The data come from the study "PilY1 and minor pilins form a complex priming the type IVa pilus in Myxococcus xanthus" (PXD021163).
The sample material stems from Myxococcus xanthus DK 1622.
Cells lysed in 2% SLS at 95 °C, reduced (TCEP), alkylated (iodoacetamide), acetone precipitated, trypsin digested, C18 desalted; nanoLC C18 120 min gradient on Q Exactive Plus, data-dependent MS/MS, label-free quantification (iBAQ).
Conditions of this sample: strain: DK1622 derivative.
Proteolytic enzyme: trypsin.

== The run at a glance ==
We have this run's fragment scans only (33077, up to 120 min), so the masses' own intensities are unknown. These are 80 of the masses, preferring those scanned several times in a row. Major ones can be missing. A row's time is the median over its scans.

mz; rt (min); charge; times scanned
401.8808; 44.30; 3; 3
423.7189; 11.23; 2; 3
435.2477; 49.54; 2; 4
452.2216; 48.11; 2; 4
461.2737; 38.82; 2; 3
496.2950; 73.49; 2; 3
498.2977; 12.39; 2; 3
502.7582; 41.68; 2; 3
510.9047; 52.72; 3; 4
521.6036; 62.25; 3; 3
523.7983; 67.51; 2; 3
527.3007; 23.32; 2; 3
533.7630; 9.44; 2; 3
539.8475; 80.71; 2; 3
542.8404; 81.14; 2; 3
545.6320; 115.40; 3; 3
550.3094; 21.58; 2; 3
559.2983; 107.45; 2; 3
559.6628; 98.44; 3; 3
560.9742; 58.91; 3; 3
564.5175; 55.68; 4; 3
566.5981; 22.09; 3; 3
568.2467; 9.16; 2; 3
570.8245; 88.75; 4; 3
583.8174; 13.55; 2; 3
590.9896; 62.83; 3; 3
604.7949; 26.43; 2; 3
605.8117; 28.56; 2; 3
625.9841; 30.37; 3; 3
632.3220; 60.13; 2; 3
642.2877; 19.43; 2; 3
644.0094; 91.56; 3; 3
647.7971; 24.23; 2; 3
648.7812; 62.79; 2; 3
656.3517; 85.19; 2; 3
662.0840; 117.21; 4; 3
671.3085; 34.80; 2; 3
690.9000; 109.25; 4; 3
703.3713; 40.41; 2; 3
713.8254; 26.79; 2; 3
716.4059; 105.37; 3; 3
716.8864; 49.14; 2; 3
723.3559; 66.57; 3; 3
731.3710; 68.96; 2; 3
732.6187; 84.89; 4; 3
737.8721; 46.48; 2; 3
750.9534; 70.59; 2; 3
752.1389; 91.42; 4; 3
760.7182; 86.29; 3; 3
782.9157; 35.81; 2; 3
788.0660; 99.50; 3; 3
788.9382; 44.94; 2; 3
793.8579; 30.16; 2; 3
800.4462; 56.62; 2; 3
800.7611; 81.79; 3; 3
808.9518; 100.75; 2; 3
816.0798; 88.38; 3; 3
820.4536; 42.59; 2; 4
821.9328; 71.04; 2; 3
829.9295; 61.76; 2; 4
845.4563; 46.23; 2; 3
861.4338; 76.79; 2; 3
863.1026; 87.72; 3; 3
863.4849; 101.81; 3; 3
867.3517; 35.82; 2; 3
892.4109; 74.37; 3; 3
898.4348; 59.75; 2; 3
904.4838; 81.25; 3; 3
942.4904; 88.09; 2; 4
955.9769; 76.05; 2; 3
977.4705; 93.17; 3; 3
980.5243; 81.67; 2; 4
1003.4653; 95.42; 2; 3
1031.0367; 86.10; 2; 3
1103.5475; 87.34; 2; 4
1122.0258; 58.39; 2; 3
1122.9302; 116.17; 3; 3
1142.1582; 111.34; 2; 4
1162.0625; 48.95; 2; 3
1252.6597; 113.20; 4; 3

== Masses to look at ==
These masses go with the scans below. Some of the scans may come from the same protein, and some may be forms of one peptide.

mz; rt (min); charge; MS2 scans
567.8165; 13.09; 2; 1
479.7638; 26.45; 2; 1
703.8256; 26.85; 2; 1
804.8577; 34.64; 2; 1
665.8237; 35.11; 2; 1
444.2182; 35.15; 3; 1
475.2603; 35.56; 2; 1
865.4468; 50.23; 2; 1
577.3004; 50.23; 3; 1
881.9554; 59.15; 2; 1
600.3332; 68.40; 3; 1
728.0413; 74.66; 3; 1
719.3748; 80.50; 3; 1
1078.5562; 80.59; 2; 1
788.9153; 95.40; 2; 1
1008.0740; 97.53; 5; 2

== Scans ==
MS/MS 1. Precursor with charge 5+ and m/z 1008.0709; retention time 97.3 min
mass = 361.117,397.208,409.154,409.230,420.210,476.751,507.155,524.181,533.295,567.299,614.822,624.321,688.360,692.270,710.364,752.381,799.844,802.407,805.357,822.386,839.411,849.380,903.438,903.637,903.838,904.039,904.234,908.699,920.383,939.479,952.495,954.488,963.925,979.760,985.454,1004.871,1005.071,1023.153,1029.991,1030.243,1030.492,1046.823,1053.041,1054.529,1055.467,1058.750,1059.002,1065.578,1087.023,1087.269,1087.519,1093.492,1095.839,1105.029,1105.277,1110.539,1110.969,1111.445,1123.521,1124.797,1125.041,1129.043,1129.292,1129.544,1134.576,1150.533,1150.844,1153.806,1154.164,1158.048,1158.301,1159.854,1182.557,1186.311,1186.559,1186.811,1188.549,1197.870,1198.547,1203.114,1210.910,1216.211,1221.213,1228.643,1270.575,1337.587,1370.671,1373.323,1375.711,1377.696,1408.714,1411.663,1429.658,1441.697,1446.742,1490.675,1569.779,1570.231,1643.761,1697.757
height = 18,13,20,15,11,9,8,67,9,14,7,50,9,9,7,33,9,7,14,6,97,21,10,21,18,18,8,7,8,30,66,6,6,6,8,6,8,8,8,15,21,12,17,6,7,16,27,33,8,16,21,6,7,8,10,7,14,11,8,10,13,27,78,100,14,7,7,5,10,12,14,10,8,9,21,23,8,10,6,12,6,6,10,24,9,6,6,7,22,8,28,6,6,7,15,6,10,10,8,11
Candidates, best first: unknown

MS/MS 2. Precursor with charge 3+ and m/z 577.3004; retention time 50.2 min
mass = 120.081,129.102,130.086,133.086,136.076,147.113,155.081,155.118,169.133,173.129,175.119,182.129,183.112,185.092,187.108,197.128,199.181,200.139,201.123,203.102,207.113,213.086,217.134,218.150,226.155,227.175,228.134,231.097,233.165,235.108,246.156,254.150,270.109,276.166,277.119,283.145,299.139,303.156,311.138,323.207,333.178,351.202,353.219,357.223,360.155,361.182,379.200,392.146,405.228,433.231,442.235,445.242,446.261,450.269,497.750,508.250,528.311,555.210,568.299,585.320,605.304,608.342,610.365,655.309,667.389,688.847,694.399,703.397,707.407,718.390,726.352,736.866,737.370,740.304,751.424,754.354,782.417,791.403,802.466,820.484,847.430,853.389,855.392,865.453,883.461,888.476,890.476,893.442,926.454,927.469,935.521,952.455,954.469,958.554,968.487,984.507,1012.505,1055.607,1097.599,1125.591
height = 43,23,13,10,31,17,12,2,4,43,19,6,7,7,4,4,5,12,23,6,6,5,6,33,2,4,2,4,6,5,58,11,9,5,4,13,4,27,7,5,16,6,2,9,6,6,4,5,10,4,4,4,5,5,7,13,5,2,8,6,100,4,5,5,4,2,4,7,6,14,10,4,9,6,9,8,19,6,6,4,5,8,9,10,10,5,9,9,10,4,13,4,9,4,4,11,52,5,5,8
Candidates, best first:
  TVRPVGGDTELPFDAR: 0.99
From: Sigma-54 dependent DNA-binding response regulator (MXAN_0937, Q1DDS5)
Fragment assignments:
imm(F): 120.08
int PV-CO: 169.13
a2: 173.13
y1: 175.12
b2-H2O: 183.11
int PV: 197.13
b2: 201.12
int TE-CO: 203.10
int TE-H2O: 213.09
int TE: 231.10
y2: 246.16
int PVG: 254.15
y5 2+: 303.16
b3: 357.22
int PFD: 360.16
y3: 361.18
b9-H2O 2+: 433.23
b9 2+: 442.24
b10-H2O 2+: 497.75
y4: 508.25
y5: 605.30
b6: 610.37
b7: 667.39
y6: 718.39
b8: 782.42
y7: 847.43
b9-H2O: 865.45
b9: 883.46
a10: 984.51
b10: 1012.51
a11: 1097.60
b11: 1125.59
Likely interfering peptide: YFEDFQPGDVSEHGPHVVSR (4+, m/z 576.27): b2 311.14, b4 555.21, y6 694.40, y7 751.42, y8 888.48

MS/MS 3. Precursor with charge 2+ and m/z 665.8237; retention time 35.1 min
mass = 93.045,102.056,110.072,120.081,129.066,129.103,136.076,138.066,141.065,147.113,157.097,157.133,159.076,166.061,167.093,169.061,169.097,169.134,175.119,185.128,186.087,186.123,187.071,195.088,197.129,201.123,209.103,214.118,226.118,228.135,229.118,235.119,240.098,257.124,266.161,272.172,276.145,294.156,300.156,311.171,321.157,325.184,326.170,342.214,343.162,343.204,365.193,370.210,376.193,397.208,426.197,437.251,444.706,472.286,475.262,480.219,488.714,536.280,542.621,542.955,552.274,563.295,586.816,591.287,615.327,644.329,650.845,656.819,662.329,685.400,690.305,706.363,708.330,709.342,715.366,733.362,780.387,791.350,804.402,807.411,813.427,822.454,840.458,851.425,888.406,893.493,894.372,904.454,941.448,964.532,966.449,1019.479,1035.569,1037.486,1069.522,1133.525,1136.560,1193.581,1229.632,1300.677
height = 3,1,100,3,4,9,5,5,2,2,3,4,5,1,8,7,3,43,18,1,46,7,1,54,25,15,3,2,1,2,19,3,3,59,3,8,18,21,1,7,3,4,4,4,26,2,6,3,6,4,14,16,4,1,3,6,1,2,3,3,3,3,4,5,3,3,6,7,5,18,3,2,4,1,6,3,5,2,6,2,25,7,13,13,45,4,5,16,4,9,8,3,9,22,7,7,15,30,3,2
Candidates, best first:
  HGVADADIDVYR: 0.99
From: 6,7-dimethyl-8-ribityllumazine synthase (ribH, Q1D349)
Fragment assignments:
imm(H): 110.07
imm(Y): 136.08
a2: 167.09
y1: 175.12
b2: 195.09
int GVA: 228.14
a3: 266.16
b3-H2O: 276.15
b3: 294.16
int ADI: 300.16
y2-NH3: 321.16
int GVAD: 343.16
b4: 365.19
y3: 437.25
b5: 480.22
y4: 552.27
precursor-H2O 2+: 656.82
y6: 780.39
y7: 851.43
y8: 966.45
y9-H2O: 1019.48
y9: 1037.49
y10: 1136.56
y11: 1193.58

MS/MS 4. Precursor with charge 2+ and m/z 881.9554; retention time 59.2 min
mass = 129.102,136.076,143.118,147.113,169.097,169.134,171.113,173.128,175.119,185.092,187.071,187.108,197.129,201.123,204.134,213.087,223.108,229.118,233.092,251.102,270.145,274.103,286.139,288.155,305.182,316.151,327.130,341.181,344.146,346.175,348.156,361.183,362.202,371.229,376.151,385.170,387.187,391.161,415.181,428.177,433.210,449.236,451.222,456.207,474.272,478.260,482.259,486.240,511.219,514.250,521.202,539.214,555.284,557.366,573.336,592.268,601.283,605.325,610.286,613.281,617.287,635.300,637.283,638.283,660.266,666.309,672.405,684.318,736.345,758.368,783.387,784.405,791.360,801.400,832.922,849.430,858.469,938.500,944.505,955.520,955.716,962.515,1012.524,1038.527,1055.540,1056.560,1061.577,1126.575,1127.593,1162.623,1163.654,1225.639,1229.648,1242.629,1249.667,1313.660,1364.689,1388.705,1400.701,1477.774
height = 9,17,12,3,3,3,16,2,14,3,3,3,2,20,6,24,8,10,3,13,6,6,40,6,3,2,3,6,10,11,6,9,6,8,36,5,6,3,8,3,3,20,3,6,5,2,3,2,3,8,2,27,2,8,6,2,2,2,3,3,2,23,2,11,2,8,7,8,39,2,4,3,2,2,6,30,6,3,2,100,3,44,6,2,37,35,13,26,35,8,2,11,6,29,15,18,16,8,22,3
Candidates, best first:
  VADLDSTVLITGESGTGK: 0.99
From: Sigma-54 dependent DNA-binding response regulator (MXAN_0937, Q1DDS5)
Fragment assignments:
y1-H2O: 129.10
a2: 143.12
y1: 147.11
b2: 171.11
y2-NH3: 187.11
y2: 204.13
int GES: 274.10
b3: 286.14
y3-NH3: 288.16
y3: 305.18
int LDS: 316.15
int DLD: 344.15
y4: 362.20
int ADLD: 415.18
y5: 449.24
b5: 514.25
b6: 601.28
y7-H2O: 617.29
y7: 635.30
b7-H2O: 684.32
y8: 736.35
b8-H2O: 783.39
b8: 801.40
y9: 849.43
y10-H2O: 944.51
y10: 962.52
y11: 1061.58
y12: 1162.62
y13: 1249.67
y14: 1364.69
y15: 1477.77
Likely interfering peptide: YSLSADATPGEVVIGER (2+, m/z 882.44): y1 175.12, b2 251.10, y3 361.18, b4 451.22, y5 573.34, b6 637.28, y6 672.41, y8 858.47, y9 955.52, y12 1242.63, y13 1313.66, y14 1400.70

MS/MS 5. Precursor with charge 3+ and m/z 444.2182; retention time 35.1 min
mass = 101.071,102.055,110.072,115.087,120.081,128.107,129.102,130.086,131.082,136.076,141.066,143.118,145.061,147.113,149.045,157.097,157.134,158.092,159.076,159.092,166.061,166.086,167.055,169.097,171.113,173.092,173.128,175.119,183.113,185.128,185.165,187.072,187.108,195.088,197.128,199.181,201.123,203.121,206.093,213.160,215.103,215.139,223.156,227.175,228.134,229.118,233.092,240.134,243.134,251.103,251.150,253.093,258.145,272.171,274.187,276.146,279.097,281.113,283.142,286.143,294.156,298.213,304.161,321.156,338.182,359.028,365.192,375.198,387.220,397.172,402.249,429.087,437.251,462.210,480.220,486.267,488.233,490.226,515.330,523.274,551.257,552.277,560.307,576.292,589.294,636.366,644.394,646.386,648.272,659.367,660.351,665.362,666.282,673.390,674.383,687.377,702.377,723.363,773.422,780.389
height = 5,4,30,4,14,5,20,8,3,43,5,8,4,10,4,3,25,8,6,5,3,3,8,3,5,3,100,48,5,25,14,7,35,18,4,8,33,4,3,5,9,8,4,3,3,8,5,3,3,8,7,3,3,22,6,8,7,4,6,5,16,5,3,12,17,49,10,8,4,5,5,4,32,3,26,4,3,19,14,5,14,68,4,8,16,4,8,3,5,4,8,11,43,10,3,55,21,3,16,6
The same neutral mass as scan 3, at another charge and at about the same time. Recurring here: scan 3's b2, b3, b4, b5, y1, y3, y4 and y6.
Candidates, best first:
  HGVADADIDVYR: 0.99
From: 6,7-dimethyl-8-ribityllumazine synthase (ribH, Q1D349)
Fragment assignments:
imm(H): 110.07
imm(Y): 136.08
y1-NH3: 158.09
y1: 175.12
b2: 195.09
int GVA: 228.13
b3-H2O: 276.15
b3: 294.16
y2-NH3: 321.16
y2: 338.18
b4: 365.19
y3: 437.25
b5-H2O: 462.21
b5: 480.22
b10-H2O 2+: 488.23
b6: 551.26
y4: 552.28
b7-H2O: 648.27
y5: 665.36
b7: 666.28
y6: 780.39

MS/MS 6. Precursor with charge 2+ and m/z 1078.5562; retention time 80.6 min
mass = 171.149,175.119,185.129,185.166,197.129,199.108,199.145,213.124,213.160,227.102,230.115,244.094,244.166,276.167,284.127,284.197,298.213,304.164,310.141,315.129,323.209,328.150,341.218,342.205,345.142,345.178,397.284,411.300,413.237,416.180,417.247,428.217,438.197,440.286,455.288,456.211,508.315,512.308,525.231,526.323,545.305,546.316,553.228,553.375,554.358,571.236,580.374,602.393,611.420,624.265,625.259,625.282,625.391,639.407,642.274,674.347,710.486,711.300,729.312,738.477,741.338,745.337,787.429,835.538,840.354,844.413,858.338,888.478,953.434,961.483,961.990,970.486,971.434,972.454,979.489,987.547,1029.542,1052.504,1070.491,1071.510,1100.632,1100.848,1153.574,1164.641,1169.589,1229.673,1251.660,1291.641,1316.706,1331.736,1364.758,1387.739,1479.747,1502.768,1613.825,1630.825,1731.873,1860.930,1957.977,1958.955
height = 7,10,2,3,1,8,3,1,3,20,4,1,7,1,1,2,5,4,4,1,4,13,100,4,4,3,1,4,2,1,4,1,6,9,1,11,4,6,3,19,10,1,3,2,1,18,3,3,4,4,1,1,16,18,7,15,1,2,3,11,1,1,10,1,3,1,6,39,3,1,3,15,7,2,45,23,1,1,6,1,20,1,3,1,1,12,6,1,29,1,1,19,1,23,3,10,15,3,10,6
Candidates, best first:
  VVPETQDASELVTLEQLER: 0.99
From: Sigma-54 dependent DNA-binding response regulator (MXAN_0937, Q1DDS5)
Fragment assignments:
a2: 171.15
y1: 175.12
int LV-CO: 185.17
int VP: 197.13
int PE-CO: 199.11
b2: 199.15
int LV: 213.16
int PE: 227.10
int TQ: 230.12
int QD: 244.09
y2: 304.16
int PET-H2O: 310.14
int QDA: 315.13
int PET: 328.15
int ELV: 342.21
int TQD: 345.14
int TQDA: 416.18
y3: 417.25
int PETQ: 456.21
y4: 545.31
int PETQD: 571.24
int PETQDA: 642.27
y5: 674.35
y6: 787.43
y7: 888.48
y17-H2O 2+: 970.49
y17 2+: 979.49
y8: 987.55
y9: 1100.63
y10: 1229.67
y11: 1316.71
y12: 1387.74
y13: 1502.77
y14: 1630.83
y15: 1731.87
y16: 1860.93
y17: 1957.98

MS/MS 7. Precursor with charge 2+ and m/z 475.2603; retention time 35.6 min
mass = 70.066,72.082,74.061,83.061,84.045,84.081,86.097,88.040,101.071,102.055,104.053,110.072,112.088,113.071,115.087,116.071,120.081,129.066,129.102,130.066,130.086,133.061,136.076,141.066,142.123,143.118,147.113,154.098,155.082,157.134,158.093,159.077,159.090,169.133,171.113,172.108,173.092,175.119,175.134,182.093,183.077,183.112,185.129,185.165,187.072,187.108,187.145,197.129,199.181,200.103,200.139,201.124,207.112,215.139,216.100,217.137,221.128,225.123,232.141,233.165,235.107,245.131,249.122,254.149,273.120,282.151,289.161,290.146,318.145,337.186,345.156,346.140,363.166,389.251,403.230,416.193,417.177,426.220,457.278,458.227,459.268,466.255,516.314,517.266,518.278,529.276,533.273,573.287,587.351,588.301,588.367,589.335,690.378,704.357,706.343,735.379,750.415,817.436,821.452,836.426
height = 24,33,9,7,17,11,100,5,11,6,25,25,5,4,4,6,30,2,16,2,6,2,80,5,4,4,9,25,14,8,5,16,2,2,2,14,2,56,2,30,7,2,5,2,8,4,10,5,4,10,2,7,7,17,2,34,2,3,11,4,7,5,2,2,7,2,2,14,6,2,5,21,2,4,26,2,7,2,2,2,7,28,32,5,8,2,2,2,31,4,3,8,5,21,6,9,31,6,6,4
Candidates, best first:
  QAYALIDR: 0.99
From: Sigma-54 dependent DNA-binding response regulator (MXAN_0937, Q1DDS5)
Fragment assignments:
imm(Q-NH3): 84.05
imm(L/I): 86.10
imm(D): 88.04
a1: 101.07
imm(R-NH3): 112.09
imm(Y): 136.08
int AL-CO: 157.13
y1-NH3: 158.09
a2: 172.11
y1: 175.12
b2-H2O: 182.09
b2-NH3: 183.08
int AL: 185.13
b2: 200.10
int AY-CO: 207.11
int AY: 235.11
y2-NH3: 273.12
y2: 290.15
b3-H2O: 345.16
b3-NH3: 346.14
b3: 363.17
y3: 403.23
b4-H2O: 416.19
b4-NH3: 417.18
precursor-H2O 2+: 466.26
y4: 516.31
b5-H2O: 529.28
y5: 587.35
y6: 750.42
y7: 821.45

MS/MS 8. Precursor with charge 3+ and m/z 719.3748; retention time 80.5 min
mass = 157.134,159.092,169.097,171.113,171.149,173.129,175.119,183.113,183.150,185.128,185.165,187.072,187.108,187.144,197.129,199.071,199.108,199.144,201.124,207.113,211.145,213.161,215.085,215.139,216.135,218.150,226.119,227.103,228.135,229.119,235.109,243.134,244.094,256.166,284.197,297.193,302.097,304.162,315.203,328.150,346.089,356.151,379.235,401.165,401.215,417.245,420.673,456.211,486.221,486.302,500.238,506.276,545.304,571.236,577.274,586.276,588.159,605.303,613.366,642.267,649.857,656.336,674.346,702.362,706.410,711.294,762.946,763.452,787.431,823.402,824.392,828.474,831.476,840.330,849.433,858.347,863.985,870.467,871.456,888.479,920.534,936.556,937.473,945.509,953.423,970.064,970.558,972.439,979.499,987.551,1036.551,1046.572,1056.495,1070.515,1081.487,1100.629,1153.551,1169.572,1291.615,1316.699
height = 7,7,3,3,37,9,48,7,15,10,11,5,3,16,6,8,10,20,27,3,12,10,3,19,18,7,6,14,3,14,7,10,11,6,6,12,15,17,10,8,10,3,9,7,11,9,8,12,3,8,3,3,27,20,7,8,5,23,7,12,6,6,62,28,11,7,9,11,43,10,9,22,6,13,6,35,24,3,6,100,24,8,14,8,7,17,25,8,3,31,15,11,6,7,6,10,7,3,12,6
Same neutral mass as scan 6, in a different charge state and at about the same time. Recurring here: scan 6's y4, y5, y6, y7, y8, y9, y11 and y17 2+.
Candidates, best first:
  VVPETQDASELVTLEQLER: 0.99
From: Sigma-54 dependent DNA-binding response regulator (MXAN_0937, Q1DDS5)
Fragment assignments:
a2: 171.15
y1: 175.12
b2: 199.14
y2: 304.16
int PET: 328.15
y3: 417.25
int PETQ: 456.21
int EQLE: 500.24
y4: 545.30
int PETQD: 571.24
y11-H2O 2+: 649.86
y5-H2O: 656.34
y5: 674.35
y6: 787.43
y7-H2O: 870.47
y7-NH3: 871.46
y7: 888.48
y17 2+: 979.50
y8: 987.55
y9: 1100.63
b11: 1169.57
y11: 1316.70

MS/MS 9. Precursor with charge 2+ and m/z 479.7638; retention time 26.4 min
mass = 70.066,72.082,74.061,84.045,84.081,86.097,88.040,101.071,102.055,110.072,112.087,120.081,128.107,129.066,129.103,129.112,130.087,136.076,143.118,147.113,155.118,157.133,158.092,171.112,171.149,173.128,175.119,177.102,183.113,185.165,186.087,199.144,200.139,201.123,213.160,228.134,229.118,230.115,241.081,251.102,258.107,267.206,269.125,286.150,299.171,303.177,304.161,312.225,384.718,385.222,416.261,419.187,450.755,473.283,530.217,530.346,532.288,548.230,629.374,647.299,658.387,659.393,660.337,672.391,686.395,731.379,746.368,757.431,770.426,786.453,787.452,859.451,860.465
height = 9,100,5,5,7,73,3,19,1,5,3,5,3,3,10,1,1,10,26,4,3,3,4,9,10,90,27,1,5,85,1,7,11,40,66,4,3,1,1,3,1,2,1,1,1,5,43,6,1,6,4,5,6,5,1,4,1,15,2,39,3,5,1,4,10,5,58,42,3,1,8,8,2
Candidates, best first:
  VLVVEDER: 0.99
From: Sigma-54 dependent DNA-binding response regulator (MXAN_0937, Q1DDS5)
Fragment assignments:
imm(V): 72.08
imm(E-H2O): 84.05
imm(L/I): 86.10
imm(D): 88.04
imm(E): 102.06
imm(R-NH3): 112.09
imm(R): 129.11
y1-NH3: 158.09
int VV-CO: 171.15
y1: 175.12
a2: 185.17
int VV: 199.14
int VE-CO: 201.12
b2: 213.16
int VE: 229.12
y2-H2O: 286.15
y2: 304.16
b3: 312.23
y3: 419.19
y4-H2O: 530.22
y4: 548.23
y5: 647.30
y6: 746.37
y7: 859.45

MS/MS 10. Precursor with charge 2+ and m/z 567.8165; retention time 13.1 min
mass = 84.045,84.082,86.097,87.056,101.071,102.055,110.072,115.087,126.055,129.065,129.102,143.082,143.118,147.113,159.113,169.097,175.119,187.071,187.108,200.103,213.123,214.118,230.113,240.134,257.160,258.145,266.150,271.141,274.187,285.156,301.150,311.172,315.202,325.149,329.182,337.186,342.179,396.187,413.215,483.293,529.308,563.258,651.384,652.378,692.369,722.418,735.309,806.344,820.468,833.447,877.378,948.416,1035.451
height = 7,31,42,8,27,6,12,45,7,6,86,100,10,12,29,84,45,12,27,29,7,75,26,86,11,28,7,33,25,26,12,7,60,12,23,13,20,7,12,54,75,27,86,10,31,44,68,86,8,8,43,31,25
Candidates, best first:
  AAAAQAPAPAPAK: 0.99
From: R3H domain-containing protein (MXAN_7508, Q1CVG2)
Fragment assignments:
imm(Q-NH3): 84.05
imm(K-NH3): 84.08
imm(Q): 101.07
a2: 115.09
y1-H2O: 129.10
b2: 143.08
y1: 147.11
b3: 214.12
int APA: 240.13
a4: 257.16
int PAP: 266.15
int AAQ: 271.14
b4: 285.16
y3: 315.20
int APAP: 337.19
int AAAQ: 342.18
b5-NH3: 396.19
b5: 413.22
y5: 483.29
y7: 651.38
y8: 722.42
y9-NH3: 833.45
Likely interfering peptide: VSAAAGDC[Carbamidomethyl]EVR (2+, m/z 567.76): y1 175.12, b2 187.11, b3 258.15, y2 274.19, b4 329.18, y4 563.26, y6 735.31, y7 806.34, y8 877.38, y9 948.42, y10 1035.45

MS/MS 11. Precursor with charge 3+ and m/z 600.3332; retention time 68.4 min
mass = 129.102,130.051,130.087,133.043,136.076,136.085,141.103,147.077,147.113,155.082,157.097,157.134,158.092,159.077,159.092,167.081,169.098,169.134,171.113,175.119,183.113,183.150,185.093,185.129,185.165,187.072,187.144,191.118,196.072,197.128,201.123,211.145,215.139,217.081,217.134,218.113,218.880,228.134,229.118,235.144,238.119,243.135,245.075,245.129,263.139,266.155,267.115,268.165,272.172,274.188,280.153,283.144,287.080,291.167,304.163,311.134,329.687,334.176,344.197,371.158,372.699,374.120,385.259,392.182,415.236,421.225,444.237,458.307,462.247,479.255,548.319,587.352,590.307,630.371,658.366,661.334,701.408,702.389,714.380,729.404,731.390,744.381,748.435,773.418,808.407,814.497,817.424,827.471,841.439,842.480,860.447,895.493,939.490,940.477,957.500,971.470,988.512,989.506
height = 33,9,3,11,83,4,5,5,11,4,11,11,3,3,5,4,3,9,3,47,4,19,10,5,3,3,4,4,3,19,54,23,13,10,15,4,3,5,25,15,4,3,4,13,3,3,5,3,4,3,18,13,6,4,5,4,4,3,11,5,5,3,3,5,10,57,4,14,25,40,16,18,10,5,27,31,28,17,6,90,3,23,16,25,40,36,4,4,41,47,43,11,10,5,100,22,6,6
Candidates, best first:
  RGFTPVALPSADEALVR: 0.99
From: Sigma-54 dependent DNA-binding response regulator (MXAN_0937, Q1DDS5)
Fragment assignments:
y1-NH3: 158.09
y1: 175.12
int PVA: 268.17
y2: 274.19
b5 2+: 280.15
b6 2+: 329.69
int PSAD: 371.16
b4-H2O: 444.24
y4: 458.31
b4: 462.25
y9 2+: 479.26
y5: 587.35
a6: 630.37
b6: 658.37
a7: 701.41
b7: 729.40
y7: 773.42
a8: 814.50
b8: 842.48
y8: 860.45
y9-H2O: 939.49
y9-NH3: 940.48
y9: 957.50

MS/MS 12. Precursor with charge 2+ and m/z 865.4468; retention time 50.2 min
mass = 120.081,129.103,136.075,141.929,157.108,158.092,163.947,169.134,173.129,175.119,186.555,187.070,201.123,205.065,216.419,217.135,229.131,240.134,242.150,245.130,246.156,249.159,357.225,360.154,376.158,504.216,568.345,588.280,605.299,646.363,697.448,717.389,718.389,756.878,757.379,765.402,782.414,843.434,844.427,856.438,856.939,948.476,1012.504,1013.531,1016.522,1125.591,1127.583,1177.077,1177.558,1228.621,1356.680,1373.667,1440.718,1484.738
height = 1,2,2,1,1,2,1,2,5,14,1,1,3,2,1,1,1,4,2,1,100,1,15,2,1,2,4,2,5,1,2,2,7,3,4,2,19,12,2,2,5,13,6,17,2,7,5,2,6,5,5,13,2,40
The same neutral mass as scan 2, in a different charge state and at about the same time. Recurring here: that scan's b3, b8, b10, b11, y1, y2, y5 and y6.
Candidates, best first:
  TVRPVGGDTELPFDAR: 0.99
From: Sigma-54 dependent DNA-binding response regulator (MXAN_0937, Q1DDS5)
Fragment assignments:
imm(F): 120.08
y1-H2O: 157.11
y1-NH3: 158.09
a2: 173.13
y1: 175.12
int DA: 187.07
b2: 201.12
int PF-CO: 217.14
y2-NH3: 229.13
int PF: 245.13
y2: 246.16
b3: 357.23
int PFD: 360.15
y5-NH3: 588.28
y5: 605.30
y6: 718.39
y14-NH3 2+: 756.88
y14-NH3 2+ isotope: 757.38
b8: 782.41
precursor-H2O 2+: 856.44
precursor-NH3 2+: 856.94
y8: 948.48
b10: 1012.50
b11: 1125.59
y11: 1177.56
y13: 1373.67
b14: 1484.74
Likely interfering peptide: DIM[Oxidation]GATNPAQAAEGTIR (2+, m/z 866.41): y7 717.39, y10 1013.53, y11 1127.58, y12 1228.62, y14 1356.68

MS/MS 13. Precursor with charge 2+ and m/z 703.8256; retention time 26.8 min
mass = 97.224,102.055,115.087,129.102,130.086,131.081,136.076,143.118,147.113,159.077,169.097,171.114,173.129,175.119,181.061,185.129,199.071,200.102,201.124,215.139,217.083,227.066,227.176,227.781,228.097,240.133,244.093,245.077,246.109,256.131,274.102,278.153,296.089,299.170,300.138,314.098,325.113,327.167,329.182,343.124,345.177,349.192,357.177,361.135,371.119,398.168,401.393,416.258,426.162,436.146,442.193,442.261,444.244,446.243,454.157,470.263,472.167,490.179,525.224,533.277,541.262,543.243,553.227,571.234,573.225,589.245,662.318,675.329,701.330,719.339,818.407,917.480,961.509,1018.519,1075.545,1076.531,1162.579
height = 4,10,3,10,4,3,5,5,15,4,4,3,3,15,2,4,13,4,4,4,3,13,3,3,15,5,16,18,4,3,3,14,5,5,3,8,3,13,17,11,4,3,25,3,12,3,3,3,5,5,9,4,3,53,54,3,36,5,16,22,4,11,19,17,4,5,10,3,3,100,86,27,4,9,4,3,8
Candidates, best first:
  EDSGTVVGESPAMK: 0.99
From: Sigma-54 dependent DNA-binding response regulator (MXAN_0937, Q1DDS5)
Fragment assignments:
a1: 102.06
y1-H2O: 129.10
y1-NH3: 130.09
int GT-CO: 131.08
y1: 147.11
int GT: 159.08
int PA: 169.10
int TV-CO: 173.13
int TV: 201.12
a2: 217.08
b2-H2O: 227.07
int SGT-H2O: 228.10
b2: 245.08
int SGT: 246.11
int SPA: 256.13
int GES: 274.10
y2: 278.15
int PAM: 300.14
b3-H2O: 314.10
int SGTV: 345.18
y3: 349.19
int DSGT: 361.14
b4-H2O: 371.12
y4: 446.24
b5-H2O: 472.17
b5: 490.18
y5: 533.28
b6-H2O: 571.23
b6: 589.25
y6: 662.32
y7-H2O: 701.33
y7: 719.34
y8: 818.41
y9: 917.48
y10: 1018.52
y11: 1075.55
y12: 1162.58

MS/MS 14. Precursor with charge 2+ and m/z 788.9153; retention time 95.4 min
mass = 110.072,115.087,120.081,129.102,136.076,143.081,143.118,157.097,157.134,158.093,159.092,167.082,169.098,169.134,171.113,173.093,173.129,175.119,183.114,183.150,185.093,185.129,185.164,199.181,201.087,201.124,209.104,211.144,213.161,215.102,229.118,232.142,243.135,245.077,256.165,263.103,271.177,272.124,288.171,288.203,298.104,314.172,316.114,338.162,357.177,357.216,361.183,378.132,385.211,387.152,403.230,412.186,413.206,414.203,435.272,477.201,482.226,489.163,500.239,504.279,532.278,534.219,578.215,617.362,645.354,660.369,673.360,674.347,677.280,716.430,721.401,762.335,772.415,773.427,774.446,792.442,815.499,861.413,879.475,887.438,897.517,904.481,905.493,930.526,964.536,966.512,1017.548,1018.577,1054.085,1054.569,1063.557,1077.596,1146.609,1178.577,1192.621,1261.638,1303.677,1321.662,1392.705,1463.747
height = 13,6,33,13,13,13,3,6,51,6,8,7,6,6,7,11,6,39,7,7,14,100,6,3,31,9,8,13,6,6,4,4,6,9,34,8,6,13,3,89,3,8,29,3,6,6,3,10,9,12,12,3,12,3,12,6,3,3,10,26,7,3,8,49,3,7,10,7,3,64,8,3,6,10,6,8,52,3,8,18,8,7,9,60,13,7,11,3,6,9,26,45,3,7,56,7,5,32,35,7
Candidates, best first:
  LAAEDFDVVLTDLR: 0.99
From: Sigma-54 dependent DNA-binding response regulator (MXAN_0937, Q1DDS5)
Fragment assignments:
int AA-CO: 115.09
imm(F): 120.08
int AA: 143.08
a2: 157.13
y1-NH3: 158.09
int AE-CO: 173.09
y1: 175.12
b2: 185.13
int VL-CO: 185.16
int AE: 201.09
int DL-CO: 201.12
int VL: 213.16
int DV: 215.10
int DL: 229.12
int ED: 245.08
b3: 256.17
int DF: 263.10
y2-NH3: 271.18
int AAE: 272.12
y2: 288.20
int AED-H2O: 298.10
int DVV: 314.17
int AED: 316.11
a4: 357.22
int DFD: 378.13
b4: 385.21
int AAED: 387.15
y3: 403.23
int DFDV: 477.20
b5-H2O: 482.23
b5: 500.24
y4: 504.28
y5: 617.36
y6: 716.43
b7: 762.34
y7: 815.50
y8: 930.53
y9: 1077.60
y10: 1192.62
y11: 1321.66
y12: 1392.71
y13: 1463.75

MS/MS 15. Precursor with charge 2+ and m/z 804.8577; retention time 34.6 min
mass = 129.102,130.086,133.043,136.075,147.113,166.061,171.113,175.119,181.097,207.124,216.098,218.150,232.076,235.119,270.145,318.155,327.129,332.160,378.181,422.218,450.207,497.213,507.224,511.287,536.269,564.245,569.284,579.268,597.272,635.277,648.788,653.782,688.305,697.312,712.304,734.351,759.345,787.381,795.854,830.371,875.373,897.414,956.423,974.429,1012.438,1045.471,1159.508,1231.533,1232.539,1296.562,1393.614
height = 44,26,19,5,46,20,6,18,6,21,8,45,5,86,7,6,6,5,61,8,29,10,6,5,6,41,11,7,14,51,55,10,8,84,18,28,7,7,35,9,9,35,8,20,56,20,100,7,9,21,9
Candidates, best first:
  GGTPHFDYVAGEC[Carbamidomethyl]AK: 0.99
From: 6,7-dimethyl-8-ribityllumazine synthase (ribH, Q1D349)
Fragment assignments:
y1-H2O: 129.10
y1-NH3: 130.09
imm(C(cam)): 133.04
imm(Y): 136.08
y1: 147.11
int VA: 171.11
int PH-CO: 207.12
b3: 216.10
y2: 218.15
int C[Carbamidomethyl]A: 232.08
int PH: 235.12
y3: 378.18
b5: 450.21
int PHFD: 497.21
y4: 507.22
y5: 564.25
a6: 569.28
b6-H2O: 579.27
b6: 597.27
y6: 635.28
y11 2+: 648.79
y12-H2O 2+: 688.31
y12 2+: 697.31
b7: 712.30
y7: 734.35
int PHFDYV: 759.35
precursor-H2O 2+: 795.85
b8: 875.37
y8: 897.41
b9-H2O: 956.42
b9: 974.43
y9: 1012.44
b10: 1045.47
y10: 1159.51
b12: 1231.53
b12 isotope: 1232.54
y11: 1296.56
y12: 1393.61

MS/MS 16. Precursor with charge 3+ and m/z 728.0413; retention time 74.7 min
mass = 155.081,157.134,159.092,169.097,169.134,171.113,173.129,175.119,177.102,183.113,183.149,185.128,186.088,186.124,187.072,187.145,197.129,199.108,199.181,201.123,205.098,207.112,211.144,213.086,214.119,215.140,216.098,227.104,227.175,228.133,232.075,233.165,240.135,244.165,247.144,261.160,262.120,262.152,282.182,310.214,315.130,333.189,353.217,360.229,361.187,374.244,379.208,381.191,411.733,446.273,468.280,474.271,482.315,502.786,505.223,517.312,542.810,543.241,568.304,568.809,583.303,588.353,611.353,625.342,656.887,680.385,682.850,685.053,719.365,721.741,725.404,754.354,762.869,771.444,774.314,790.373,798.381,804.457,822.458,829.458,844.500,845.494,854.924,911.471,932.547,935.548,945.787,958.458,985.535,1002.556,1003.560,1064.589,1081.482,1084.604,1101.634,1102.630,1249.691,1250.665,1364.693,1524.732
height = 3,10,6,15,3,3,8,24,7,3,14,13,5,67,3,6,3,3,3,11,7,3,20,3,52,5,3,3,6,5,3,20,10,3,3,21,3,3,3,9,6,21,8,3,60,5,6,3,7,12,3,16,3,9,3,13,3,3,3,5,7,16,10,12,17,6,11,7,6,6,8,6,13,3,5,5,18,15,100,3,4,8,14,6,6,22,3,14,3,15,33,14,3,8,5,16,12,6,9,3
Candidates, best first:
  NVFLLAC[Carbamidomethyl]DGQELPHAAIASR: 0.99
From: RNA polymerase sigma-70 region 4 domain-containing protein (MXAN_1514, Q1DC57)
Fragment assignments:
int LA-CO: 157.13
y1: 175.12
int LP-CO: 183.15
int LA: 185.13
int GQ: 186.09
a2: 186.12
int LL-CO: 199.18
int LP: 211.14
b2: 214.12
int LL: 227.18
int AC[Carbamidomethyl]: 232.08
int FL-CO: 233.17
int VF: 247.14
int FL: 261.16
y2: 262.15
int GQE: 315.13
y3: 333.19
int VFL: 360.23
b3: 361.19
int FLL: 374.24
y8 2+: 411.73
y4: 446.27
y9 2+: 468.28
b4: 474.27
y5: 517.31
y6: 588.35
y12 2+: 625.34
y13 2+: 682.85
y7: 725.40
y14-NH3 2+: 754.35
y14 2+: 762.87
y15 2+: 798.38
y8-H2O: 804.46
y8: 822.46
y16 2+: 854.92
y17 2+: 911.47
y9: 935.55
y10: 1064.59
y13: 1364.69
y14: 1524.73

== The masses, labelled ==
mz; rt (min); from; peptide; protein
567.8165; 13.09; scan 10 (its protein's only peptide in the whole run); AAAAQAPAPAPAK; R3H domain-containing protein (Q1CVG2) (rests on one peptide)
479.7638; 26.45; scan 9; VLVVEDER; Sigma-54 dependent DNA-binding response regulator (Q1DDS5)
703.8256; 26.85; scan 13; EDSGTVVGESPAMK; Sigma-54 dependent DNA-binding response regulator (Q1DDS5)
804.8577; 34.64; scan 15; GGTPHFDYVAGEC[Carbamidomethyl]AK; ribH
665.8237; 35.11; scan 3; HGVADADIDVYR; ribH
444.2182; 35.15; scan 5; HGVADADIDVYR; ribH
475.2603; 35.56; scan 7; QAYALIDR; Sigma-54 dependent DNA-binding response regulator (Q1DDS5)
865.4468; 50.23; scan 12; TVRPVGGDTELPFDAR; Sigma-54 dependent DNA-binding response regulator (Q1DDS5)
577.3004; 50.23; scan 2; TVRPVGGDTELPFDAR; Sigma-54 dependent DNA-binding response regulator (Q1DDS5)
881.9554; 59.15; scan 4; VADLDSTVLITGESGTGK; Sigma-54 dependent DNA-binding response regulator (Q1DDS5)
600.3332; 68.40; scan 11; RGFTPVALPSADEALVR; Sigma-54 dependent DNA-binding response regulator (Q1DDS5)
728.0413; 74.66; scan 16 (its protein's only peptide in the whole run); NVFLLAC[Carbamidomethyl]DGQELPHAAIASR; RNA polymerase sigma-70 region 4 domain-containing protein (Q1DC57) (rests on one peptide)
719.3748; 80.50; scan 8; VVPETQDASELVTLEQLER; Sigma-54 dependent DNA-binding response regulator (Q1DDS5)
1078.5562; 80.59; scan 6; VVPETQDASELVTLEQLER; Sigma-54 dependent DNA-binding response regulator (Q1DDS5)
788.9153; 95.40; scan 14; LAAEDFDVVLTDLR; Sigma-54 dependent DNA-binding response regulator (Q1DDS5)
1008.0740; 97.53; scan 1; unknown; -

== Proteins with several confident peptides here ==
- Scans 2, 4, 6, 7, 8, 9, 11, 12, 13 and 14: 8 peptides of Sigma-54 dependent DNA-binding response regulator (MXAN_0937, Q1DDS5). These scans cover residues 5-12, 25-55, 138-177, 263-278 and 396-414 of its 455 residues.
- Scans 3, 5 and 15: 2 peptides of 6,7-dimethyl-8-ribityllumazine synthase (ribH, Q1D349). These scans cover residues 42-53 and 85-99 of its 167 residues.